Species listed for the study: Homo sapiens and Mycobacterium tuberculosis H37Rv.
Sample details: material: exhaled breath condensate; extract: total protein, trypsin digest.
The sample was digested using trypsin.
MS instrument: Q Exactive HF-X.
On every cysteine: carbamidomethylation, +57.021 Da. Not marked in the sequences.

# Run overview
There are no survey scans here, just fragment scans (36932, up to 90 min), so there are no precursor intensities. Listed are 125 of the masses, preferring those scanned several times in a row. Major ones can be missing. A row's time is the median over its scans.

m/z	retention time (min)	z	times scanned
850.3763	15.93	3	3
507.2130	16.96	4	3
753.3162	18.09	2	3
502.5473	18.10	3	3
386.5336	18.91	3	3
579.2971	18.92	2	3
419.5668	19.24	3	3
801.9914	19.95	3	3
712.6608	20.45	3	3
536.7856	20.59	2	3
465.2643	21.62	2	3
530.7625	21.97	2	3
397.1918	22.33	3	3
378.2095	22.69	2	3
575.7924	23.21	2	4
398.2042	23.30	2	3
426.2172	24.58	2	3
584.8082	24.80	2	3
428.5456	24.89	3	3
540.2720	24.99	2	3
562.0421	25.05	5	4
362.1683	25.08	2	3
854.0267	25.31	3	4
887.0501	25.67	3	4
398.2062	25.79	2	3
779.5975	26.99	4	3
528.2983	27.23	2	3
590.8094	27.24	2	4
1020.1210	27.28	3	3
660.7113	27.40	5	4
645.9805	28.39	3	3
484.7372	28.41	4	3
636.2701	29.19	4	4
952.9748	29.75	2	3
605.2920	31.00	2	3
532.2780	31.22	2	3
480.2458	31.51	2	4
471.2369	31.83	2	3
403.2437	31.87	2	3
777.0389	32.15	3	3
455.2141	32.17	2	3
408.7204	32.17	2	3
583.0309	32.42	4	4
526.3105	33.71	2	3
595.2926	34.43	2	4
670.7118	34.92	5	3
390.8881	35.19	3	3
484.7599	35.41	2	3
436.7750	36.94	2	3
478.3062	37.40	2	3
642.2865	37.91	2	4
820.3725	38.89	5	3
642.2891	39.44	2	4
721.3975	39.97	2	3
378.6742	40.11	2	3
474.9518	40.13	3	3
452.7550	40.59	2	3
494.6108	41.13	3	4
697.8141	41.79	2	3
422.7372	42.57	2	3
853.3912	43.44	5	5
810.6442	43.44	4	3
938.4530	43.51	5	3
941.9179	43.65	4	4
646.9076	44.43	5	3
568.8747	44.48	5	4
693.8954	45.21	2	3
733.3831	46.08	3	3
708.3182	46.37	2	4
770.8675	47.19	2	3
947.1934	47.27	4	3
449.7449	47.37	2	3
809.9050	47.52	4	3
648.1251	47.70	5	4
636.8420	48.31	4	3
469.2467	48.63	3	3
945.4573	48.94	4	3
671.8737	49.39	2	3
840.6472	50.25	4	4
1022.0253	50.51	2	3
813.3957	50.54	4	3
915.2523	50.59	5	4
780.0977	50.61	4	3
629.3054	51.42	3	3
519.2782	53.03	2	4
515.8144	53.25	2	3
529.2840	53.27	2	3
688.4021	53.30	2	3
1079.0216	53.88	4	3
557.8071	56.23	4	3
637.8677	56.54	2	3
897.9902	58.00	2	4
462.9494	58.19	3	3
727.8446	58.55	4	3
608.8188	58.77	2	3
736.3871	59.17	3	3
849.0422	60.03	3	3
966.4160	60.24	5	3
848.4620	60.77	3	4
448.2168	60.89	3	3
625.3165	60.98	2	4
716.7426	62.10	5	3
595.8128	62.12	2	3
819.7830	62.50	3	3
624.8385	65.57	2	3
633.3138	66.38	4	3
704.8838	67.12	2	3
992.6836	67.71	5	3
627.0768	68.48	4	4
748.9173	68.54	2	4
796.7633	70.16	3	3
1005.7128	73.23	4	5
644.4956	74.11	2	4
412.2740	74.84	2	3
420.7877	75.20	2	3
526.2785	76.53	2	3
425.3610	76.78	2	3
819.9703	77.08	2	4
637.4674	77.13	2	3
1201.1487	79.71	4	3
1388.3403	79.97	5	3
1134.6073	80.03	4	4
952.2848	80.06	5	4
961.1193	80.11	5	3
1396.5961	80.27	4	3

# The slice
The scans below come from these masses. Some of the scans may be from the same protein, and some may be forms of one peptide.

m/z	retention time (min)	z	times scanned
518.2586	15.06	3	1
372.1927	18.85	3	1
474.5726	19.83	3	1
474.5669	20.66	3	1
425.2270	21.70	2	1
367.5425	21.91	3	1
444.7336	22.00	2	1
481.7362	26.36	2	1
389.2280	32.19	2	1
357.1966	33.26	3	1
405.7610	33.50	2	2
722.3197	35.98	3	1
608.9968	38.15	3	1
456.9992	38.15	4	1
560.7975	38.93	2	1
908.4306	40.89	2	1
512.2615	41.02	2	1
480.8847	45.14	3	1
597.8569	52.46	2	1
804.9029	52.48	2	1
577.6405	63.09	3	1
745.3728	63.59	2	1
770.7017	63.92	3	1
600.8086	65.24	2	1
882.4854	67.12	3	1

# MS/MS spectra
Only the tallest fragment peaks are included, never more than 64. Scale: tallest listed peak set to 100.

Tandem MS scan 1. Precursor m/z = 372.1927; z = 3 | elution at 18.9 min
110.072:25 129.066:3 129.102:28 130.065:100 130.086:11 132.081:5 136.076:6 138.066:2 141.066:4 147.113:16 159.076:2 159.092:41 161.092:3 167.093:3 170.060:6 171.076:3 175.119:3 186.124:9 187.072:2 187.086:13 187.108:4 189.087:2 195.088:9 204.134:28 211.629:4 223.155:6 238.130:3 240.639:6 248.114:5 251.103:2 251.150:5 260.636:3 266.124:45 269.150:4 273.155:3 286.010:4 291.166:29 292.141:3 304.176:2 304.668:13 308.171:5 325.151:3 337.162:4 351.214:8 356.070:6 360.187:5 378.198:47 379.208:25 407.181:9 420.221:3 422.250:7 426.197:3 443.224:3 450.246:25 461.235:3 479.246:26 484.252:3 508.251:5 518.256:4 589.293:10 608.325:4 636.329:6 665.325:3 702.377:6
Annotation:
147.113 → y_1 +K
204.134 → y_2 +G
291.166 → y_3 +S
378.198 → y_4 +S
479.246 → y_5 +T
665.325 → y_6 +W
129.066 → b_2 +AG
266.124 → b_3 +H
379.208 → b_4 +I
450.246 → b_5 +A
636.329 → b_6 +W
129.102 → y_1-H2O
130.086 → y_1-NH3
186.124 → y_2-H2O
187.108 → y_2-NH3
273.155 → y_3-H2O
360.187 → y_4-H2O
461.235 → y_5-H2O
248.114 → b_3-H2O
238.130 → a_3
351.214 → a_4
422.250 → a_5
161.092 → internal TS-CO
167.093 → internal GH-CO
171.076 → internal TS-H2O
189.087 → internal TS
195.088 → internal GH
223.155 → internal HI-CO
251.150 → internal HI
308.171 → internal GHI
110.072 → immonium H
159.092 → immonium W
Proposed sequence: AGHIAWTSSGK, 0.99

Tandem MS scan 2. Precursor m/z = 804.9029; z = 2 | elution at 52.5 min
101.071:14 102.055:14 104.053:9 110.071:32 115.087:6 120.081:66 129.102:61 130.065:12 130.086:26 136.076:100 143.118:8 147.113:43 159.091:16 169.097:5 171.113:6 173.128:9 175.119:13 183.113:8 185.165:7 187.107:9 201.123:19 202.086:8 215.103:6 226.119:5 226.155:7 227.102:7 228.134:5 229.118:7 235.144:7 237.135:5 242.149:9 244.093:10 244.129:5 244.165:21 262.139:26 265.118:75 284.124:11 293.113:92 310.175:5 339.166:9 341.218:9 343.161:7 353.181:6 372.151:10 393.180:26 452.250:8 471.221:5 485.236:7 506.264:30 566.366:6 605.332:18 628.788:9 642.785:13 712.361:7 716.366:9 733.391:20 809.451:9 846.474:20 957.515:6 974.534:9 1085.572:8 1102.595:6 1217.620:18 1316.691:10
Annotation:
147.113 → y_1 +K
262.139 → y_2 +D
393.180 → y_3 +M
506.264 → y_4 +L
605.332 → y_5 +V
733.391 → y_6 +Q
846.474 → y_7 +I
974.534 → y_8 +Q
1102.595 → y_9 +Q
1217.620 → y_10 +D
1316.691 → y_11 +V
293.113 → b_2 +YE
129.102 → y_1-H2O
130.086 → y_1-NH3
244.129 → y_2-H2O
716.366 → y_6-NH3
957.515 → y_8-NH3
1085.572 → y_9-NH3
265.118 → a_2
187.107 → internal VD-CO
201.123 → internal EV-CO
215.103 → internal VD
228.134 → internal QV
229.118 → internal EV
242.149 → internal QI
244.093 → internal DQ
341.218 → internal IQV
343.161 → internal VDQ
372.151 → internal DQQ
471.221 → internal VDQQ
485.236 → internal DQQI
101.071 → immonium Q
102.055 → immonium E
104.053 → immonium M
136.076 → immonium Y
Proposed sequence: YEVDQQIQVLMDK, 0.99

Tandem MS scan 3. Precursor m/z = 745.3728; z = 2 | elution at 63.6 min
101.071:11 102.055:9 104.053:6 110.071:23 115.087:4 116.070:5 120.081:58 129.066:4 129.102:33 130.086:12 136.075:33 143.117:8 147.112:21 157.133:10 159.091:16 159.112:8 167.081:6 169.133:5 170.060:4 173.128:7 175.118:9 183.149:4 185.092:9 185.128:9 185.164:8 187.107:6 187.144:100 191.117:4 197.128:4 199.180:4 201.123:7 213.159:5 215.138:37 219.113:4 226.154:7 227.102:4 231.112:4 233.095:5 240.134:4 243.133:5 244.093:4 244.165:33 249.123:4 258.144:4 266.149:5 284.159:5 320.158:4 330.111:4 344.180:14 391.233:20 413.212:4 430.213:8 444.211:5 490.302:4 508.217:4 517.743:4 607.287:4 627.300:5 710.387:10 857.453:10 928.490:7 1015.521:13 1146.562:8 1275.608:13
Annotation:
147.112 → y_1 +K
244.165 → y_2 +P
391.233 → y_3 +F
490.302 → y_4 +V
710.387 → y_6 +GY
857.453 → y_7 +F
928.490 → y_8 +A
1015.521 → y_9 +S
1146.562 → y_10 +M
1275.608 → y_11 +E
215.138 → b_2 +TI
344.180 → b_3 +E
129.102 → y_1-H2O
130.086 → y_1-NH3
226.154 → y_2-H2O
197.128 → b_2-H2O
187.144 → a_2
191.117 → internal AF-CO
219.113 → internal AF
243.133 → internal IE
320.158 → internal GYV
102.055 → immonium E
104.053 → immonium M
120.081 → immonium F
136.075 → immonium Y
Proposed sequence: TIEMSAFGYVFPK, 0.99

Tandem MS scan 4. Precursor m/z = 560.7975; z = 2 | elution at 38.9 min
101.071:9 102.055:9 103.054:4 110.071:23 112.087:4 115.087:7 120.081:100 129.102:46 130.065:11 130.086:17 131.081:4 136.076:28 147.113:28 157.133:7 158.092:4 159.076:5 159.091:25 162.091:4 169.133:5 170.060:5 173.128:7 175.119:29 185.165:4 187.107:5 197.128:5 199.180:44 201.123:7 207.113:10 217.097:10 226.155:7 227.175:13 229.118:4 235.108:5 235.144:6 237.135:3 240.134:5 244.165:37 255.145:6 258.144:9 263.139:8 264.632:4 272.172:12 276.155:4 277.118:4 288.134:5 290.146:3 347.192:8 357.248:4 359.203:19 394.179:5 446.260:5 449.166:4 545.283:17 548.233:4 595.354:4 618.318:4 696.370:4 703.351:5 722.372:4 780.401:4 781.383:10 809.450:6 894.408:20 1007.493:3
Annotation:
147.113 → y_1 +K
276.155 → y_2 +E
347.192 → y_3 +A
446.260 → y_4 +V
722.372 → y_6 +FE
227.175 → b_2 +LI
129.102 → y_1-H2O
130.086 → y_1-NH3
258.144 → y_2-H2O
199.180 → a_2
449.166 → internal GDFE
102.055 → immonium E
120.081 → immonium F
Proposed sequence: LIGDFEVAEK, 0.98

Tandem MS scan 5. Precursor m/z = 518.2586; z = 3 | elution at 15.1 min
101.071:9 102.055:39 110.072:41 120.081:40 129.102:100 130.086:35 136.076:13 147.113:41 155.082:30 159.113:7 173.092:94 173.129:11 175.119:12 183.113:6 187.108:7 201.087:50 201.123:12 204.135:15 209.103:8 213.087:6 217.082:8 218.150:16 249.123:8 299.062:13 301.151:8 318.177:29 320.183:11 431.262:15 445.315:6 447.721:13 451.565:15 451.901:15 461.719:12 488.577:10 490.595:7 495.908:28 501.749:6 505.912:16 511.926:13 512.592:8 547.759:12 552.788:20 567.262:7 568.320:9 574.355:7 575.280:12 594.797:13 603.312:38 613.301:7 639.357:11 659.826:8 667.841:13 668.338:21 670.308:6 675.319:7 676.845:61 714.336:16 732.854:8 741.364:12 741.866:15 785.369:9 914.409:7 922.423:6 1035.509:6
Annotation:
147.113 → y_1 +K
204.135 → y_2 +G
318.177 → y_3 +N
431.262 → y_4 +L
568.320 → y_5 +H
639.357 → y_6 +A
320.183 → y_6++
552.788 → y_10++
603.312 → y_11++ +T
676.845 → y_12++ +F
451.565 → y_12+++
741.364 → y_13++ +E
201.087 → b_2 +AE
914.409 → b_8
675.319 → b_12++
129.102 → y_1-H2O
130.086 → y_1-NH3
187.108 → y_2-NH3
301.151 → y_3-NH3
594.797 → y_11-NH3++
667.841 → y_12-H2O++
668.338 → y_12-NH3++
732.854 → y_13-NH3++
173.092 → a_2
209.103 → internal AH
249.123 → internal FT
102.055 → immonium E
110.072 → immonium H
120.081 → immonium F
451.901 → y_12+++ 13C
741.866 → y_13++ 13C
Proposed sequence: AEFTGRHDAHLNGK, 0.99

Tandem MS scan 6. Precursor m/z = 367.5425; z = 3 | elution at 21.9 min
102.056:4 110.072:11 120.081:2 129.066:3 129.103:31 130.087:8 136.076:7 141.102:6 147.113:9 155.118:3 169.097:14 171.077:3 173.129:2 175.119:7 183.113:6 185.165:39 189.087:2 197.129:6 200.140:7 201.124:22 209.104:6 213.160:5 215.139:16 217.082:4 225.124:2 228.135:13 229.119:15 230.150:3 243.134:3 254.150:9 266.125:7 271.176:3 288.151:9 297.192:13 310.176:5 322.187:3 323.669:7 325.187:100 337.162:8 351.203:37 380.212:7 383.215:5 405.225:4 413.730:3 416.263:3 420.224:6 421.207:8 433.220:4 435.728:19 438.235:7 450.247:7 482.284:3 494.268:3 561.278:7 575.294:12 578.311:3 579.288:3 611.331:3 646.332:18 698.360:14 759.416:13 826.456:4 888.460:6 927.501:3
Annotation:
147.113 → y_1 +K
310.176 → y_2 +Y
438.235 → y_3 +Q
575.294 → y_4 +H
288.151 → y_4++
646.332 → y_5 +A
323.669 → y_5++
759.416 → y_6 +L
380.212 → y_6++
888.460 → y_7 +E
494.268 → y_8++ +V
213.160 → b_2 +LV
129.103 → y_1-H2O
130.087 → y_1-NH3
420.224 → y_3-H2O
421.207 → y_3-NH3
435.728 → y_7-H2O++
185.165 → a_2
322.187 → internal LAH
337.162 → internal AHQ
450.247 → internal LAHQ
102.056 → immonium E
110.072 → immonium H
136.076 → immonium Y
Proposed sequence: LVELAHQYK, 0.99

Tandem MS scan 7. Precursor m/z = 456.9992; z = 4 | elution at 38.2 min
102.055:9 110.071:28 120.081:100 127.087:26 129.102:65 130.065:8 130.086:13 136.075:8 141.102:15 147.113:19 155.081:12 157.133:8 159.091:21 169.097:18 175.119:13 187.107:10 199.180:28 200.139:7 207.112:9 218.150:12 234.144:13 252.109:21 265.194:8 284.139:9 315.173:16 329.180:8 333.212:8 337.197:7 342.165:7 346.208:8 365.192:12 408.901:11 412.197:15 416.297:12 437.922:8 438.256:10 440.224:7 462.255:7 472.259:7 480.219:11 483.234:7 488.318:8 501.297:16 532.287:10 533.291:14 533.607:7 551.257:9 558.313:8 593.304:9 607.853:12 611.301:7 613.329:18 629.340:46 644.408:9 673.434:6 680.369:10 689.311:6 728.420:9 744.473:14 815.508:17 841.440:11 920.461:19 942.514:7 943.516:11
Annotation:
147.113 → y_1 +K
218.150 → y_2 +A
346.208 → y_3 +Q
532.287 → y_4 +W
629.340 → y_5 +P
315.173 → y_5++
920.461 → y_8 +GSF
533.607 → y_15+++
129.102 → y_1-H2O
130.086 → y_1-NH3
200.139 → y_2-H2O
329.180 → y_3-NH3
199.180 → a_2
252.109 → internal GGH
365.192 → internal LGGH
412.197 → internal PWQ
483.234 → internal PWQA
110.071 → immonium H
120.081 → immonium F
159.091 → immonium W
Proposed sequence: ILGGHLDAKGSFPWQAK, 0.90

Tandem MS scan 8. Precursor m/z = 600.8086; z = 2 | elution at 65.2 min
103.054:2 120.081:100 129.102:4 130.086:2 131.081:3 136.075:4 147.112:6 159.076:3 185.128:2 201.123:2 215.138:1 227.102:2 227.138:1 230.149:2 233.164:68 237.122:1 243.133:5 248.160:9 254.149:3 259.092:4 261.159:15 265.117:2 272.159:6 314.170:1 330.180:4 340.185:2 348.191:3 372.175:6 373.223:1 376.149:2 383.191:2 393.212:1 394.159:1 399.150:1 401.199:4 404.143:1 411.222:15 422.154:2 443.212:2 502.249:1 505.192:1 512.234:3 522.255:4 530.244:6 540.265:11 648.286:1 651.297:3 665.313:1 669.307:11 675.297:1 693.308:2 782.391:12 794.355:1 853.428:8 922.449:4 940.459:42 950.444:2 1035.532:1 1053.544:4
Annotation:
147.112 → y_1 +K
248.160 → y_2 +T
411.222 → y_3 +Y
540.265 → y_4 +E
669.307 → y_5 +E
782.391 → y_6 +L
853.428 → y_7 +A
940.459 → y_8 +S
1053.544 → y_9 +L
261.159 → b_2 +FL
348.191 → b_3 +S
129.102 → y_1-H2O
130.086 → y_1-NH3
230.149 → y_2-H2O
393.212 → y_3-H2O
522.255 → y_4-H2O
651.297 → y_5-H2O
922.449 → y_8-H2O
1035.532 → y_9-H2O
330.180 → b_3-H2O
233.164 → a_2
131.081 → internal SA-CO
159.076 → internal SA
185.128 → internal AL
201.123 → internal LS
215.138 → internal LE-CO
237.122 → internal YT-CO
243.133 → internal LE
254.149 → internal LSA-H2O
259.092 → internal EE
265.117 → internal YT
272.159 → internal LSA
314.170 → internal ALE
372.175 → internal LEE
376.149 → internal EYT-H2O
394.159 → internal EYT
401.199 → internal SALE
404.143 → internal EEY-H2O
422.154 → internal EEY
443.212 → internal ALEE
120.081 → immonium F
136.075 → immonium Y
Proposed sequence: FLSALEEYTK, 0.99

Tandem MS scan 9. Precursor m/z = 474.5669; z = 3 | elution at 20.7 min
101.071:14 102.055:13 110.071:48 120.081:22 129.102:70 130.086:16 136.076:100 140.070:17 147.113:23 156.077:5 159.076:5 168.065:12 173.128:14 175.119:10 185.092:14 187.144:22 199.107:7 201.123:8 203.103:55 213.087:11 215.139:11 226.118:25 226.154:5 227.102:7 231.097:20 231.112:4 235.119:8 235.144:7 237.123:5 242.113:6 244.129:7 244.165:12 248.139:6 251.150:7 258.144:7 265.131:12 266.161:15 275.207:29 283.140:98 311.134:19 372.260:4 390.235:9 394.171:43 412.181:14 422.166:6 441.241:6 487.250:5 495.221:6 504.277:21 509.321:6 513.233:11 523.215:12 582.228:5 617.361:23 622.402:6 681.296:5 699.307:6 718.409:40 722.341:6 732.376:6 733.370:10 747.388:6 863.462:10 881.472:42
Annotation:
147.113 → y_1 +K
275.207 → y_2 +K
390.235 → y_3 +D
504.277 → y_4 +N
617.361 → y_5 +L
718.409 → y_6 +T
881.472 → y_7 +Y
441.241 → y_7++
231.097 → b_2 +TE
129.102 → y_1-H2O
130.086 → y_1-NH3
487.250 → y_4-NH3
244.129 → y_4-NH3++
863.462 → y_7-H2O
213.087 → b_2-H2O
523.215 → b_6-H2O
203.103 → a_2
311.134 → internal GD(-h2o)GV
102.055 → immonium E
136.076 → immonium Y
Proposed sequence: TEGD(-h2o)GVYTLNDKK, 0.80

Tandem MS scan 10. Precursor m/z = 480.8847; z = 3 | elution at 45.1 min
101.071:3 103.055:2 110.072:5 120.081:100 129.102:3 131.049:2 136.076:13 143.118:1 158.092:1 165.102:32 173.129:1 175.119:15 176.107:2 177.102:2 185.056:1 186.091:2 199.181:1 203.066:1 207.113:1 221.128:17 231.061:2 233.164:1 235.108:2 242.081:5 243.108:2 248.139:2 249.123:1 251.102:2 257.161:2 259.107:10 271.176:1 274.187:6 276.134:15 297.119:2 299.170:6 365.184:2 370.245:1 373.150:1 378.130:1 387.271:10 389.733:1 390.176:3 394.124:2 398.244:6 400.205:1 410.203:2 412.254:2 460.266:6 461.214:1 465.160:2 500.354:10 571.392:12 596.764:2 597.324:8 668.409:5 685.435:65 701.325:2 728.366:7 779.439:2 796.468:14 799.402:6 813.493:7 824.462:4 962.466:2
Annotation:
175.119 → y_1 +R
274.187 → y_2 +V
460.266 → y_3 +W
597.324 → y_4 +H
299.170 → y_4++
728.366 → y_5 +M
799.402 → y_6 +A
400.205 → y_6++
962.466 → y_7 +Y
596.764 → y_9++ +DD
249.123 → b_2 +TF
158.092 → y_1-NH3
257.161 → y_2-NH3
221.128 → a_2
203.066 → internal DD-CO
207.113 → internal YA-CO
231.061 → internal DD
235.108 → internal YA
378.130 → internal FDD
394.124 → internal DDY
465.160 → internal DDYA
110.072 → immonium H
120.081 → immonium F
136.076 → immonium Y
Proposed sequence: TFDDYAMHWVR, 0.99

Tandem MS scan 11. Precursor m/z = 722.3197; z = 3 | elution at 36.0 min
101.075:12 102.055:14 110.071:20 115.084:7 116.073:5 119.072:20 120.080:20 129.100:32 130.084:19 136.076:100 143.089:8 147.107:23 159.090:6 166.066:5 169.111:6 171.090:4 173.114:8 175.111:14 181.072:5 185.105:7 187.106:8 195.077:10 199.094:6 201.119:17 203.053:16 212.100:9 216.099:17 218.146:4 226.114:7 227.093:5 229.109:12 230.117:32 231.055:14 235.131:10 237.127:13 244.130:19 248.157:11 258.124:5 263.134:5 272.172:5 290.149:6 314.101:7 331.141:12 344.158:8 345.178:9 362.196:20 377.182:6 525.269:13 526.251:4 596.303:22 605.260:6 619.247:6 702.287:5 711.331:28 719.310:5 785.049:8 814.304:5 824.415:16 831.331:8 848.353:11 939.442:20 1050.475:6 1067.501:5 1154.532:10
Annotation:
248.157 → y_2 +TK
525.269 → y_4 +YN
263.134 → y_4++
596.303 → y_5 +A
711.331 → y_6 +D
824.415 → y_7 +L
939.442 → y_8 +D
1067.501 → y_9 +Q
1154.532 → y_10 +S
230.117 → b_2 +TQ
377.182 → b_3 +F
719.310 → b_6 +NNN
848.353 → b_7 +E
130.084 → y_1-NH3
116.073 → y_2-NH3++
345.178 → y_3-NH3
1050.475 → y_9-NH3
212.100 → b_2-H2O
702.287 → b_6-NH3
831.331 → b_7-NH3
216.099 → internal SQ
102.055 → immonium E
120.080 → immonium F
136.076 → immonium Y
Proposed sequence: TQFNNNEYSQDLDAYNTK, 0.99

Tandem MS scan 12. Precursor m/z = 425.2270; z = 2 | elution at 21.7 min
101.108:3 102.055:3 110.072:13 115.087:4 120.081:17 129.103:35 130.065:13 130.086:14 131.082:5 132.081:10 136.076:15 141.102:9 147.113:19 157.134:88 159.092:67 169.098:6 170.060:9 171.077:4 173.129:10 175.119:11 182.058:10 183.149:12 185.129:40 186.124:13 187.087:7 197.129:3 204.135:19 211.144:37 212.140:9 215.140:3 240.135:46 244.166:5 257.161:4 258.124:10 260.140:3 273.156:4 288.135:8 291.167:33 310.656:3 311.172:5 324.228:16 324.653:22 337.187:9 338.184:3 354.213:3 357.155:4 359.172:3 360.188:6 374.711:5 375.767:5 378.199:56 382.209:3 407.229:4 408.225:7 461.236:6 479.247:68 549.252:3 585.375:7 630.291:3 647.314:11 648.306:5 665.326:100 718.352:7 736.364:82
Compared with scan 1, this peptide measures about 265.12 Da lighter. Shared peaks include that scan's y_1, y_2, y_3, y_4, y_5 and y_6. Shifted by that mass: scan 1's b_5 to 185.129 (b_2 here).
Annotation:
147.113 → y_1 +K
204.135 → y_2 +G
291.167 → y_3 +S
378.199 → y_4 +S
479.247 → y_5 +T
665.326 → y_6 +W
736.364 → y_7 +A
185.129 → b_2 +IA
129.103 → y_1-H2O
130.086 → y_1-NH3
186.124 → y_2-H2O
273.156 → y_3-H2O
360.188 → y_4-H2O
461.236 → y_5-H2O
647.314 → y_6-H2O
648.306 → y_6-NH3
324.653 → y_6-NH3++
718.352 → y_7-H2O
157.134 → a_2
258.124 → internal AW
260.140 → internal WT-CO
288.135 → internal WT
359.172 → internal AWT
101.108 → immonium K
159.092 → immonium W
Proposed sequence: IAWTSSGK, 0.99

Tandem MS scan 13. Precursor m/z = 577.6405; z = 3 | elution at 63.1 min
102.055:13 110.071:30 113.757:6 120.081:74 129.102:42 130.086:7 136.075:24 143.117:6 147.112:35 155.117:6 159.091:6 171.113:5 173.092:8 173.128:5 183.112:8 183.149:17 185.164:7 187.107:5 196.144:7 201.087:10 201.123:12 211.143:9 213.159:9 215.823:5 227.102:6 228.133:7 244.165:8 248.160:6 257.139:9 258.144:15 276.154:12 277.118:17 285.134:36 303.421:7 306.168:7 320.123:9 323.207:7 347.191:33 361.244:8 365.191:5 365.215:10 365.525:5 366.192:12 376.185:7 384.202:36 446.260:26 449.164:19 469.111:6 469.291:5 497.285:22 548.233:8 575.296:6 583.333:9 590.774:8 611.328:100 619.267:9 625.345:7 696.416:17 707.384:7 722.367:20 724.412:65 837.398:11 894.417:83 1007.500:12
Compared with scan 4, the neutral mass is about 610.32 Da heavier. Shared peaks include scan 4's y_1, y_2, y_3, y_4 and y_6.
Annotation:
147.112 → y_1 +K
276.154 → y_2 +E
347.191 → y_3 +A
446.260 → y_4 +V
575.296 → y_5 +E
722.367 → y_6 +F
837.398 → y_7 +D
894.417 → y_8 +G
1007.500 → y_9 +I
285.134 → b_2 +HF
384.202 → b_3 +V
497.285 → b_4 +I
611.328 → b_5 +N
306.168 → b_5++
724.412 → b_6 +L
129.102 → y_1-H2O
130.086 → y_1-NH3
258.144 → y_2-H2O
366.192 → b_3-H2O
707.384 → b_6-NH3
257.139 → a_2
469.291 → a_4
583.333 → a_5
696.416 → a_6
143.117 → internal IG-CO
171.113 → internal IG
173.092 → internal AE-CO
185.164 → internal VI-CO
201.087 → internal AE
213.159 → internal VI
228.133 → internal IN
277.118 → internal FE
320.123 → internal GDF
376.185 → internal FEV
449.164 → internal GDFE
102.055 → immonium E
110.071 → immonium H
120.081 → immonium F
Proposed sequence: HFVINLIGDFEVAEK, 0.99

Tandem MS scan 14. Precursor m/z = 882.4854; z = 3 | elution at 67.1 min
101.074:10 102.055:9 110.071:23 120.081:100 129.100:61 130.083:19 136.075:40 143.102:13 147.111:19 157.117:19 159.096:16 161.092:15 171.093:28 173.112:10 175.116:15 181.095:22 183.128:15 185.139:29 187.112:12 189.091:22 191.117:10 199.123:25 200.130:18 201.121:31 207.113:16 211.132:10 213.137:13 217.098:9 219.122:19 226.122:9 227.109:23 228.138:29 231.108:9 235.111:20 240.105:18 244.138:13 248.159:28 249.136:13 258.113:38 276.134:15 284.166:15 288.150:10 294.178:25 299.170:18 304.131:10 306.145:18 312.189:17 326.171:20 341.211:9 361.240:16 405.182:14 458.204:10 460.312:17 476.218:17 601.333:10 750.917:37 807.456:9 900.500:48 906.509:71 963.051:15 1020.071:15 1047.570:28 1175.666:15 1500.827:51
Annotation:
147.111 → y_1 +K
248.159 → y_2 +T
361.240 → y_3 +L
460.312 → y_4 +V
900.500 → y_8
1047.570 → y_9 +F
1175.666 → y_10 +K
1500.827 → y_13 +PEV
750.917 → y_13++
807.456 → y_14++ +L
906.509 → y_16++ +PT
963.051 → y_17++ +L
1020.071 → y_18++ +N
161.092 → a_2
294.178 → internal LPT-H2O
299.170 → internal ALN
306.145 → internal SFA
312.189 → internal LPT
326.171 → internal PEV
601.333 → internal PEVKF
102.055 → immonium E
120.081 → immonium F
Proposed sequence: TSSFALNLPTLPEVKFPEVDVLTK, 0.99

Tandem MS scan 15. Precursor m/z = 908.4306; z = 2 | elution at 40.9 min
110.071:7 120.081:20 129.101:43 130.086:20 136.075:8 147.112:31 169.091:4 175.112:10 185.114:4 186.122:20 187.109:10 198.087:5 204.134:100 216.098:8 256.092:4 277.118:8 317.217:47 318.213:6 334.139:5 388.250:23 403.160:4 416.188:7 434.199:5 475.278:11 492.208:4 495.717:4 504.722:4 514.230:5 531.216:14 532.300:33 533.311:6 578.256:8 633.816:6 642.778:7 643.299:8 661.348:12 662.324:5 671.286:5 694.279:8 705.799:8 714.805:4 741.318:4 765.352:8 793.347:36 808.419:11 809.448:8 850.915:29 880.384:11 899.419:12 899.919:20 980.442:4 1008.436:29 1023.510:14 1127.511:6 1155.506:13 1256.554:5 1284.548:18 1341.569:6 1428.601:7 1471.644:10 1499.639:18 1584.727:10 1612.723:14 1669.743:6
Annotation:
147.112 → y_1 +K
204.134 → y_2 +G
317.217 → y_3 +L
661.348 → y_7
808.419 → y_8 +F
1023.510 → y_10 +SQ
850.915 → y_16++
416.188 → b_4
531.216 → b_5 +D
694.279 → b_6 +Y
793.347 → b_7 +V
880.384 → b_8 +S
1008.436 → b_9 +Q
504.722 → b_9++
1155.506 → b_10 +F
578.256 → b_10++
1284.548 → b_11 +E
642.778 → b_11++
1341.569 → b_12 +G
671.286 → b_12++
1428.601 → b_13 +S
714.805 → b_13++
1499.639 → b_14 +A
1612.723 → b_15 +L
1669.743 → b_16 +G
129.101 → y_1-H2O
130.086 → y_1-NH3
186.122 → y_2-H2O
187.109 → y_2-NH3
495.717 → b_9-H2O++
705.799 → b_13-H2O++
741.318 → b_14-H2O++
765.352 → a_7
980.442 → a_9
1127.511 → a_10
1256.554 → a_11
1471.644 → a_14
1584.727 → a_15
899.419 → prec-H2O++
899.919 → prec-NH3++
198.087 → internal SQ-H2O
216.098 → internal SQ
277.118 → internal FE
334.139 → internal FEG
492.208 → internal SQFE
120.081 → immonium F
136.075 → immonium Y
Proposed sequence: DSGRDYVSQFEGSALGK, 0.99

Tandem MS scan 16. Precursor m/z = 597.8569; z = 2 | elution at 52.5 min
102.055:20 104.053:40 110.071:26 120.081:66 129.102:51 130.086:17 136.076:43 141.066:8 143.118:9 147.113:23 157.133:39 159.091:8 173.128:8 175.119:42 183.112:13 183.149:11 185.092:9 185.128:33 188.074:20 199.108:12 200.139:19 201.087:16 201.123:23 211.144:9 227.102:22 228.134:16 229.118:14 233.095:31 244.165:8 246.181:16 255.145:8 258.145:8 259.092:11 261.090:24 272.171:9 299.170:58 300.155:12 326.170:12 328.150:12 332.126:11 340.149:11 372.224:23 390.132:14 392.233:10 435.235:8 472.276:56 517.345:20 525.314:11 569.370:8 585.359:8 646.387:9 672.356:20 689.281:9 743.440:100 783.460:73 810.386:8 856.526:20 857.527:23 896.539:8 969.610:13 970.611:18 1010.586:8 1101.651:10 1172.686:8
Annotation:
147.113 → y_1 +K
246.181 → y_2 +V
472.276 → y_4 +PE
585.359 → y_5 +L
783.460 → y_7 +PT
392.233 → y_7++
896.539 → y_8 +L
1010.586 → y_9 +N
185.128 → b_2 +AL
299.170 → b_3 +N
129.102 → y_1-H2O
130.086 → y_1-NH3
157.133 → a_2
326.170 → internal PEV
102.055 → immonium E
Proposed sequence: ALNLPTLPEVK, 0.99

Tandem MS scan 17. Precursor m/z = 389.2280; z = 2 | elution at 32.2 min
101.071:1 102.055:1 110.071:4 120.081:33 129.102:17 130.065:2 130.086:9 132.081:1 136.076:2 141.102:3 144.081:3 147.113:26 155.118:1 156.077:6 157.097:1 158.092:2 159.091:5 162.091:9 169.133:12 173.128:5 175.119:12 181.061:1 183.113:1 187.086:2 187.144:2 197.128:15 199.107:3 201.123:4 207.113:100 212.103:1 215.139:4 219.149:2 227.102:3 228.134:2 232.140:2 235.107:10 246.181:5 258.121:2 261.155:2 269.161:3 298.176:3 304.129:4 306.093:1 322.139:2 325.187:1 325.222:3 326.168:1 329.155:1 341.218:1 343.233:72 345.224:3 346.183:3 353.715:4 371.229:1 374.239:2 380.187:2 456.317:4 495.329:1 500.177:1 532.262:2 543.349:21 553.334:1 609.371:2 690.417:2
Annotation:
147.113 → y_1 +K
246.181 → y_2 +V
343.233 → y_3 +P
456.317 → y_4 +I
543.349 → y_5 +S
690.417 → y_6 +F
235.107 → b_2 +SF
322.139 → b_3 +S
129.102 → y_1-H2O
130.086 → y_1-NH3
325.222 → y_3-H2O
304.129 → b_3-H2O
207.113 → a_2
169.133 → internal PV-CO
173.128 → internal SI-CO
183.113 → internal SI-H2O
197.128 → internal PV
201.123 → internal SI
298.176 → internal SIP
120.081 → immonium F
Proposed sequence: SFSIPVK, 0.99

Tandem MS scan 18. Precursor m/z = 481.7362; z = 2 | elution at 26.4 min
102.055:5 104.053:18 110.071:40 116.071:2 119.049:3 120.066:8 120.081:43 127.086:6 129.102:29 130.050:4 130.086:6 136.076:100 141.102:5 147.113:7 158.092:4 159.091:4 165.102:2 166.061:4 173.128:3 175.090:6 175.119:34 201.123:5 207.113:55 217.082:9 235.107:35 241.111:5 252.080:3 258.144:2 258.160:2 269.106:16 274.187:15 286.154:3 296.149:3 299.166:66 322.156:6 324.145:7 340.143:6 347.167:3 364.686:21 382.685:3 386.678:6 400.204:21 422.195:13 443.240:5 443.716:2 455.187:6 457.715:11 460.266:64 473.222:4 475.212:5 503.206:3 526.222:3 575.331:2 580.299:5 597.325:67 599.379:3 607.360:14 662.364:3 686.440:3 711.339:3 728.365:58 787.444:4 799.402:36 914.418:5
Relative to scan 10, the neutral mass is about 478.17 Da lighter. Shared peaks include scan 10's y_1, y_2, y_3, y_4, y_4++, y_5, y_6 and y_6++.
Annotation:
175.119 → y_1 +R
274.187 → y_2 +V
460.266 → y_3 +W
597.325 → y_4 +H
299.166 → y_4++
728.365 → y_5 +M
364.686 → y_5++
799.402 → y_6 +A
400.204 → y_6++
235.107 → b_2 +YA
503.206 → b_4 +MH
158.092 → y_1-NH3
443.240 → y_3-NH3
580.299 → y_4-NH3
711.339 → y_5-NH3
207.113 → a_2
475.212 → a_4
473.222 → prec-NH3++
241.111 → internal MH-CO
258.160 → internal WV-CO
269.106 → internal MH
286.154 → internal WV
296.149 → internal HW-CO
324.145 → internal HW
340.143 → internal AMH
455.187 → internal MHW
526.222 → internal AMHW
104.053 → immonium M
110.071 → immonium H
136.076 → immonium Y
159.091 → immonium W
Proposed sequence: YAMHWVR, 0.99

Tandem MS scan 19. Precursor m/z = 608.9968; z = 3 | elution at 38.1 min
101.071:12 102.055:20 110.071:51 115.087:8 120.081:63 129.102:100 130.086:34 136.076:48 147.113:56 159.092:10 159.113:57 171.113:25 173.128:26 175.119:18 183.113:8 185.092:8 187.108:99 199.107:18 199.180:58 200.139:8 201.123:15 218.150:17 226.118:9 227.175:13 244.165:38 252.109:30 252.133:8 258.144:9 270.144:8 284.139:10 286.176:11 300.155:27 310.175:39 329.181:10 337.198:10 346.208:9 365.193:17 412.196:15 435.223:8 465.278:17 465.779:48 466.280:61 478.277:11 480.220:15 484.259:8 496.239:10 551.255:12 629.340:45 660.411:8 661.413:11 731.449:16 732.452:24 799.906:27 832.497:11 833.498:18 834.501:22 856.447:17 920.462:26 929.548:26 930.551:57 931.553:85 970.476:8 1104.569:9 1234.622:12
The same neutral mass as scan 7, in a different charge state and at about the same time. Recurring here: that scan's y_1, y_2, y_3, y_5 and y_8.
Annotation:
147.113 → y_1 +K
218.150 → y_2 +A
346.208 → y_3 +Q
629.340 → y_5 +PW
920.462 → y_8 +GSF
1234.622 → y_11 +DAK
799.906 → y_15++
856.447 → y_16++ +L
227.175 → b_2 +IL
478.277 → b_5 +GGH
129.102 → y_1-H2O
130.086 → y_1-NH3
200.139 → y_2-H2O
201.123 → y_2-NH3
329.181 → y_3-NH3
199.180 → a_2
252.109 → internal GGH
300.155 → internal LDA
365.193 → internal LGGH
412.196 → internal PWQ
101.071 → immonium Q
110.071 → immonium H
120.081 → immonium F
159.092 → immonium W
Proposed sequence: ILGGHLDAKGSFPWQAK, 0.99

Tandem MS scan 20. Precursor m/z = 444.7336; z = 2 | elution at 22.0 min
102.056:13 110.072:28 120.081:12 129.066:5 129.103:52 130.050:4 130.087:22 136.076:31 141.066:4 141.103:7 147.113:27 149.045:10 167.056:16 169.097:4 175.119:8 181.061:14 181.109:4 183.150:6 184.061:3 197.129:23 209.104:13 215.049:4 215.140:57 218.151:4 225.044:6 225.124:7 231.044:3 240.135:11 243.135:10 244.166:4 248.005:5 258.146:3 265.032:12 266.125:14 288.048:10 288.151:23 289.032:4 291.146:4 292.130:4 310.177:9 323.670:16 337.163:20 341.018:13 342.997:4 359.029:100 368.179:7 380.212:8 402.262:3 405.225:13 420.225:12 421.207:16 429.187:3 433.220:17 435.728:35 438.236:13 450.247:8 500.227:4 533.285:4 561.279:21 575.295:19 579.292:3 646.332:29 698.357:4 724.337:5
Relative to scan 6, this peptide measures about 212.15 Da lighter. The peaks in common include scan 6's y_1, y_2, y_3, y_4, y_4++, y_5, y_5++ and y_6++.
Annotation:
147.113 → y_1 +K
310.177 → y_2 +Y
438.236 → y_3 +Q
575.295 → y_4 +H
288.151 → y_4++
646.332 → y_5 +A
323.670 → y_5++
380.212 → y_6++ +L
243.135 → b_2 +EL
579.292 → b_5 +AHQ
129.103 → y_1-H2O
130.087 → y_1-NH3
420.225 → y_3-H2O
421.207 → y_3-NH3
225.124 → b_2-H2O
433.220 → b_4-H2O
561.279 → b_5-H2O
724.337 → b_6-H2O
102.056 → a_1
215.140 → a_2
435.728 → prec-H2O++
181.109 → internal AH-CO
209.104 → internal AH
266.125 → internal HQ
292.130 → internal QY
337.163 → internal AHQ
429.187 → internal HQY
450.247 → internal LAHQ
500.227 → internal AHQY
110.072 → immonium H
136.076 → immonium Y
Proposed sequence: ELAHQYK, 0.99

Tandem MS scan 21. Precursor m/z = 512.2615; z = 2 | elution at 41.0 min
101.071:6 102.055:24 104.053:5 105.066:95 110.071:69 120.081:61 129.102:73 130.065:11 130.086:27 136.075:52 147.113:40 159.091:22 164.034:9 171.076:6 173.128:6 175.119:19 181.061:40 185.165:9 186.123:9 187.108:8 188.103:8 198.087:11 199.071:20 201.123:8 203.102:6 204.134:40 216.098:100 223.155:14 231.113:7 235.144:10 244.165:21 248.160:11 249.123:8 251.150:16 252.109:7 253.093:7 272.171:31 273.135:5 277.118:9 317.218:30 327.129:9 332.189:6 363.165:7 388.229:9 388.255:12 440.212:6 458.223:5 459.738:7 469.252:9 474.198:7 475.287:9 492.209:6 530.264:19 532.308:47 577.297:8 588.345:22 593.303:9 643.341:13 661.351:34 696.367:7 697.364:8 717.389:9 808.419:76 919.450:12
Relative to scan 15, this peptide measures about 792.34 Da lighter. Recurring here: scan 15's y_1, y_2, y_3, y_7 and y_8. Shifted by that mass: scan 15's b_9 to 216.098 (b_2 here), b_10 to 363.165 (b_3 here), b_11 to 492.209 (b_4 here).
Annotation:
147.113 → y_1 +K
204.134 → y_2 +G
317.218 → y_3 +L
388.255 → y_4 +A
475.287 → y_5 +S
532.308 → y_6 +G
661.351 → y_7 +E
808.419 → y_8 +F
216.098 → b_2 +SQ
363.165 → b_3 +F
492.209 → b_4 +E
129.102 → y_1-H2O
130.086 → y_1-NH3
186.123 → y_2-H2O
187.108 → y_2-NH3
643.341 → y_7-H2O
919.450 → y_9-NH3
459.738 → y_9-H2O++
198.087 → b_2-H2O
199.071 → b_2-NH3
474.198 → b_4-H2O
188.103 → a_2
249.123 → internal FE-CO
277.118 → internal FE
101.071 → immonium Q
102.055 → immonium E
120.081 → immonium F
Proposed sequence: SQFEGSALGK, 0.99

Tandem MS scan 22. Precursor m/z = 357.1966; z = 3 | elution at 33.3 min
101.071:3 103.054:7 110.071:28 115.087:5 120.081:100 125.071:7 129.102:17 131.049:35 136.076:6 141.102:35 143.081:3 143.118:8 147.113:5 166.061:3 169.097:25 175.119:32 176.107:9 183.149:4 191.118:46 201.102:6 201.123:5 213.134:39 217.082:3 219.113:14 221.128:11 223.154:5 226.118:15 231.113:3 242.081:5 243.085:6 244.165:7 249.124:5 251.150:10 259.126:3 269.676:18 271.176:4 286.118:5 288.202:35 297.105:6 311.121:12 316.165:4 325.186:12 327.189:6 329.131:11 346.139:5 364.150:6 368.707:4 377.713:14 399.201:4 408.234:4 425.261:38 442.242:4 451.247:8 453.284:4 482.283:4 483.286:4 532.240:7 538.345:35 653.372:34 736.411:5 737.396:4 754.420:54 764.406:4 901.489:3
Annotation:
175.119 → y_1 +R
288.202 → y_2 +L
425.261 → y_3 +H
213.134 → y_3++
538.345 → y_4 +L
269.676 → y_4++
653.372 → y_5 +D
327.189 → y_5++
754.420 → y_6 +T
377.713 → y_6++
901.489 → y_7 +F
451.247 → y_7++
169.097 → b_2 +PA
316.165 → b_3 +F
532.240 → b_5 +TD
271.176 → y_2-NH3
408.234 → y_3-NH3
736.411 → y_6-H2O
737.396 → y_6-NH3
368.707 → y_6-H2O++
442.242 → y_7-H2O++
399.201 → b_4-H2O
141.102 → a_2
191.118 → internal AF-CO
217.082 → internal TD
219.113 → internal AF
221.128 → internal FT-CO
223.154 → internal LH-CO
231.113 → internal FT-H2O
249.124 → internal FT
251.150 → internal LH
346.139 → internal FTD-H2O
364.150 → internal FTD
110.071 → immonium H
120.081 → immonium F
Proposed sequence: PAFTDLHLR, 0.99

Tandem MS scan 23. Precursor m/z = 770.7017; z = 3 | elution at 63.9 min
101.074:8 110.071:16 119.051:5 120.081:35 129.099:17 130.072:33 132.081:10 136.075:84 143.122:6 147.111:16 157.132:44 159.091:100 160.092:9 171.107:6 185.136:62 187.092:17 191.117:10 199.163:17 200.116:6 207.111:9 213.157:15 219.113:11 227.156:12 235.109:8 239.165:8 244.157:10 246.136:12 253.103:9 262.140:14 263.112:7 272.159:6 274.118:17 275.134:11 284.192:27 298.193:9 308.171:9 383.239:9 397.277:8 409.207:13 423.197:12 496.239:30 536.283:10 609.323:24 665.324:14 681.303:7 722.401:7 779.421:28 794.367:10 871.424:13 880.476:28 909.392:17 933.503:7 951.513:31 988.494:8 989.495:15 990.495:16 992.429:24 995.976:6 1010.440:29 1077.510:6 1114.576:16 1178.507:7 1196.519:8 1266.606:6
Annotation:
147.111 → y_1 +K
262.140 → y_2 +D
409.207 → y_3 +F
496.239 → y_4 +S
609.323 → y_5 +L
722.401 → y_6 +I
779.421 → y_7 +G
880.476 → y_8 +T
951.513 → y_9 +A
1114.576 → y_10 +Y
308.171 → b_3 +AVH
423.197 → b_4 +D
536.283 → b_5 +L
665.324 → b_6 +E
794.367 → b_7 +E
909.392 → b_8 +D
1010.440 → b_9 +T
1196.519 → b_10 +W
933.503 → y_9-H2O
992.429 → b_9-H2O
1178.507 → b_10-H2O
207.111 → internal YA-CO
235.109 → internal YA
272.159 → internal TGI
110.071 → immonium H
120.081 → immonium F
136.075 → immonium Y
159.091 → immonium W
160.092 → immonium W 13C
Proposed sequence: AVHDLEEDTWYATGILSFDK, 0.99

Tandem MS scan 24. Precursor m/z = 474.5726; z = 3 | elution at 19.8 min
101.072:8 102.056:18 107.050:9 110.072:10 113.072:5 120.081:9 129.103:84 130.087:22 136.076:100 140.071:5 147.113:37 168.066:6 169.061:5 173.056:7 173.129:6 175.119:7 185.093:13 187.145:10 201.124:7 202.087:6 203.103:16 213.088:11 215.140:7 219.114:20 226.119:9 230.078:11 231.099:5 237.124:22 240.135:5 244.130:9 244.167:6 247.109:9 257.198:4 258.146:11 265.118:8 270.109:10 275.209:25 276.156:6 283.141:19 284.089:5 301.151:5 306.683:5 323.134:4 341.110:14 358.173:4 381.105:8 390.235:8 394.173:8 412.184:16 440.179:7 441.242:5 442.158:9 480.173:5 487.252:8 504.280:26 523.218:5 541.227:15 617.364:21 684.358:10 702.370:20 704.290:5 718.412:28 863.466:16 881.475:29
Annotation:
147.113 → y_1 +K
275.209 → y_2 +K
390.235 → y_3 +D
504.280 → y_4 +N
617.364 → y_5 +L
718.412 → y_6 +T
881.475 → y_7 +Y
441.242 → y_7++
231.099 → b_2 +TE
442.158 → b_5 +GD(-h2o)G
541.227 → b_6 +V
704.290 → b_7 +Y
129.103 → y_1-H2O
130.087 → y_1-NH3
257.198 → y_2-H2O
487.252 → y_4-NH3
244.130 → y_4-NH3++
863.466 → y_7-H2O
213.088 → b_2-H2O
270.109 → b_3-H2O
523.218 → b_6-H2O
203.103 → a_2
187.145 → internal TL-CO
215.140 → internal TL
230.078 → internal ND
237.124 → internal YT-CO
247.109 → internal YT-H2O
265.118 → internal YT
284.089 → internal EGD(-h2o)
341.110 → internal EGD(-h2o)G
358.173 → internal NDK
102.056 → immonium E
136.076 → immonium Y
Proposed sequence: TEGD(-h2o)GVYTLNDKK, 0.65 / TE(-h2o)GDGVYTLNDKK, 0.15 / T(-h2o)EGDGVYTLNDKK, 0.10

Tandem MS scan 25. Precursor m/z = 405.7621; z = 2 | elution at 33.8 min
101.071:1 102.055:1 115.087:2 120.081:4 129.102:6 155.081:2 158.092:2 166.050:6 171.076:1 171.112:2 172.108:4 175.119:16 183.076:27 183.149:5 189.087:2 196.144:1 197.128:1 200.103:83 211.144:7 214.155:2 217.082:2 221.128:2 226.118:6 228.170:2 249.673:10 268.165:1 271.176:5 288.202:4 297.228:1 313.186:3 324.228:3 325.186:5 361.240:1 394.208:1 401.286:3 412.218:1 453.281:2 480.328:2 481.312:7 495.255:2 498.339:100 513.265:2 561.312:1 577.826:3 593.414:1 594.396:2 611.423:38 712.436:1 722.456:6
Annotation:
175.119 → y_1 +R
288.202 → y_2 +L
401.286 → y_3 +I
498.339 → y_4 +P
249.673 → y_4++
611.423 → y_5 +I
200.103 → b_2 +AQ
313.186 → b_3 +I
158.092 → y_1-NH3
271.176 → y_2-NH3
480.328 → y_4-H2O
481.312 → y_4-NH3
594.396 → y_5-NH3
722.456 → y_6-NH3
183.076 → b_2-NH3
172.108 → a_2
183.149 → internal IP-CO
211.144 → internal IP
324.228 → internal IPI
101.071 → immonium Q
Proposed sequence: AQIPILR, 0.99

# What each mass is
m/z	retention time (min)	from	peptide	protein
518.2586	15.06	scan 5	AEFTGRHDAHLNGK	APOB
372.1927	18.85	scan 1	AGHIAWTSSGK	APOB
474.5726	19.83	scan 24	TEGD(-h2o)GVYTLNDKK (site uncertain)	HP (or a close relative)
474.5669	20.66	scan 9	TEGD(-h2o)GVYTLNDKK (uncertain)	HP (or a close relative), if the peptide is right
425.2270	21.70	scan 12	IAWTSSGK	APOB
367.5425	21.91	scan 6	LVELAHQYK	APOB
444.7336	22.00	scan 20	ELAHQYK	APOB
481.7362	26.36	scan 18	YAMHWVR	IGHV3-43D (or a close relative)
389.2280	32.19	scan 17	SFSIPVK	APOB
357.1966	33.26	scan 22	PAFTDLHLR	APOB
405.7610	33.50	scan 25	AQIPILR	APOB
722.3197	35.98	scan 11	TQFNNNEYSQDLDAYNTK	APOB
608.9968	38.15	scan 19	ILGGHLDAKGSFPWQAK	HP (or a close relative)
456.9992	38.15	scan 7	ILGGHLDAKGSFPWQAK	HP (or a close relative)
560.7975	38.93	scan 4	LIGDFEVAEK	APOB
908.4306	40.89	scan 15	DSGRDYVSQFEGSALGK	APOA1
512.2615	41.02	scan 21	SQFEGSALGK	APOA1
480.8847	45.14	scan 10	TFDDYAMHWVR	IGHV3-43D (or a close relative)
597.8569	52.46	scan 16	ALNLPTLPEVK	APOB
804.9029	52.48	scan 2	YEVDQQIQVLMDK	APOB
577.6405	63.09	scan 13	HFVINLIGDFEVAEK	APOB
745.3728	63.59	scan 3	TIEMSAFGYVFPK	APOB
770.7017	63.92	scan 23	AVHDLEEDTWYATGILSFDK	HP
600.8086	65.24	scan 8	FLSALEEYTK	APOA1
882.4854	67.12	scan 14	TSSFALNLPTLPEVKFPEVDVLTK	APOB

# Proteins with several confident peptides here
- Scans 1, 2, 3, 4, 5, 6, 11, 12, 13, 14, 16, 17, 20, 22 and 25: 15 peptides of Apolipoprotein B-100 (APOB, P04114). These scans cover residues 1985-2002, 2319-2333, 2348-2369, 2916-2926, 3015-3028, 3264-3276, 3431-3437, 3718-3724, 3776-3799 and 3981-3989 of its 4563 residues.
- Scans 7, 19, 23 and 24: 3 peptides of Haptoglobin (HP, P00738). These scans cover residues 60-72, 162-178 and 360-379 of its 406 residues. 2 of the peptides could also come from a close relative. Scan 9 may belong here too.
- Scans 8, 15 and 21: 3 peptides of Apolipoprotein A-I (APOA1, P02647). These scans cover residues 48-64 and 253-262 of its 267 residues.
- Scans 10 and 18: 2 peptides of Immunoglobulin heavy variable 3-43D (IGHV3-43D, P0DP04). These scans cover residues 47-57 of its 118 residues. Each could also come from a close relative.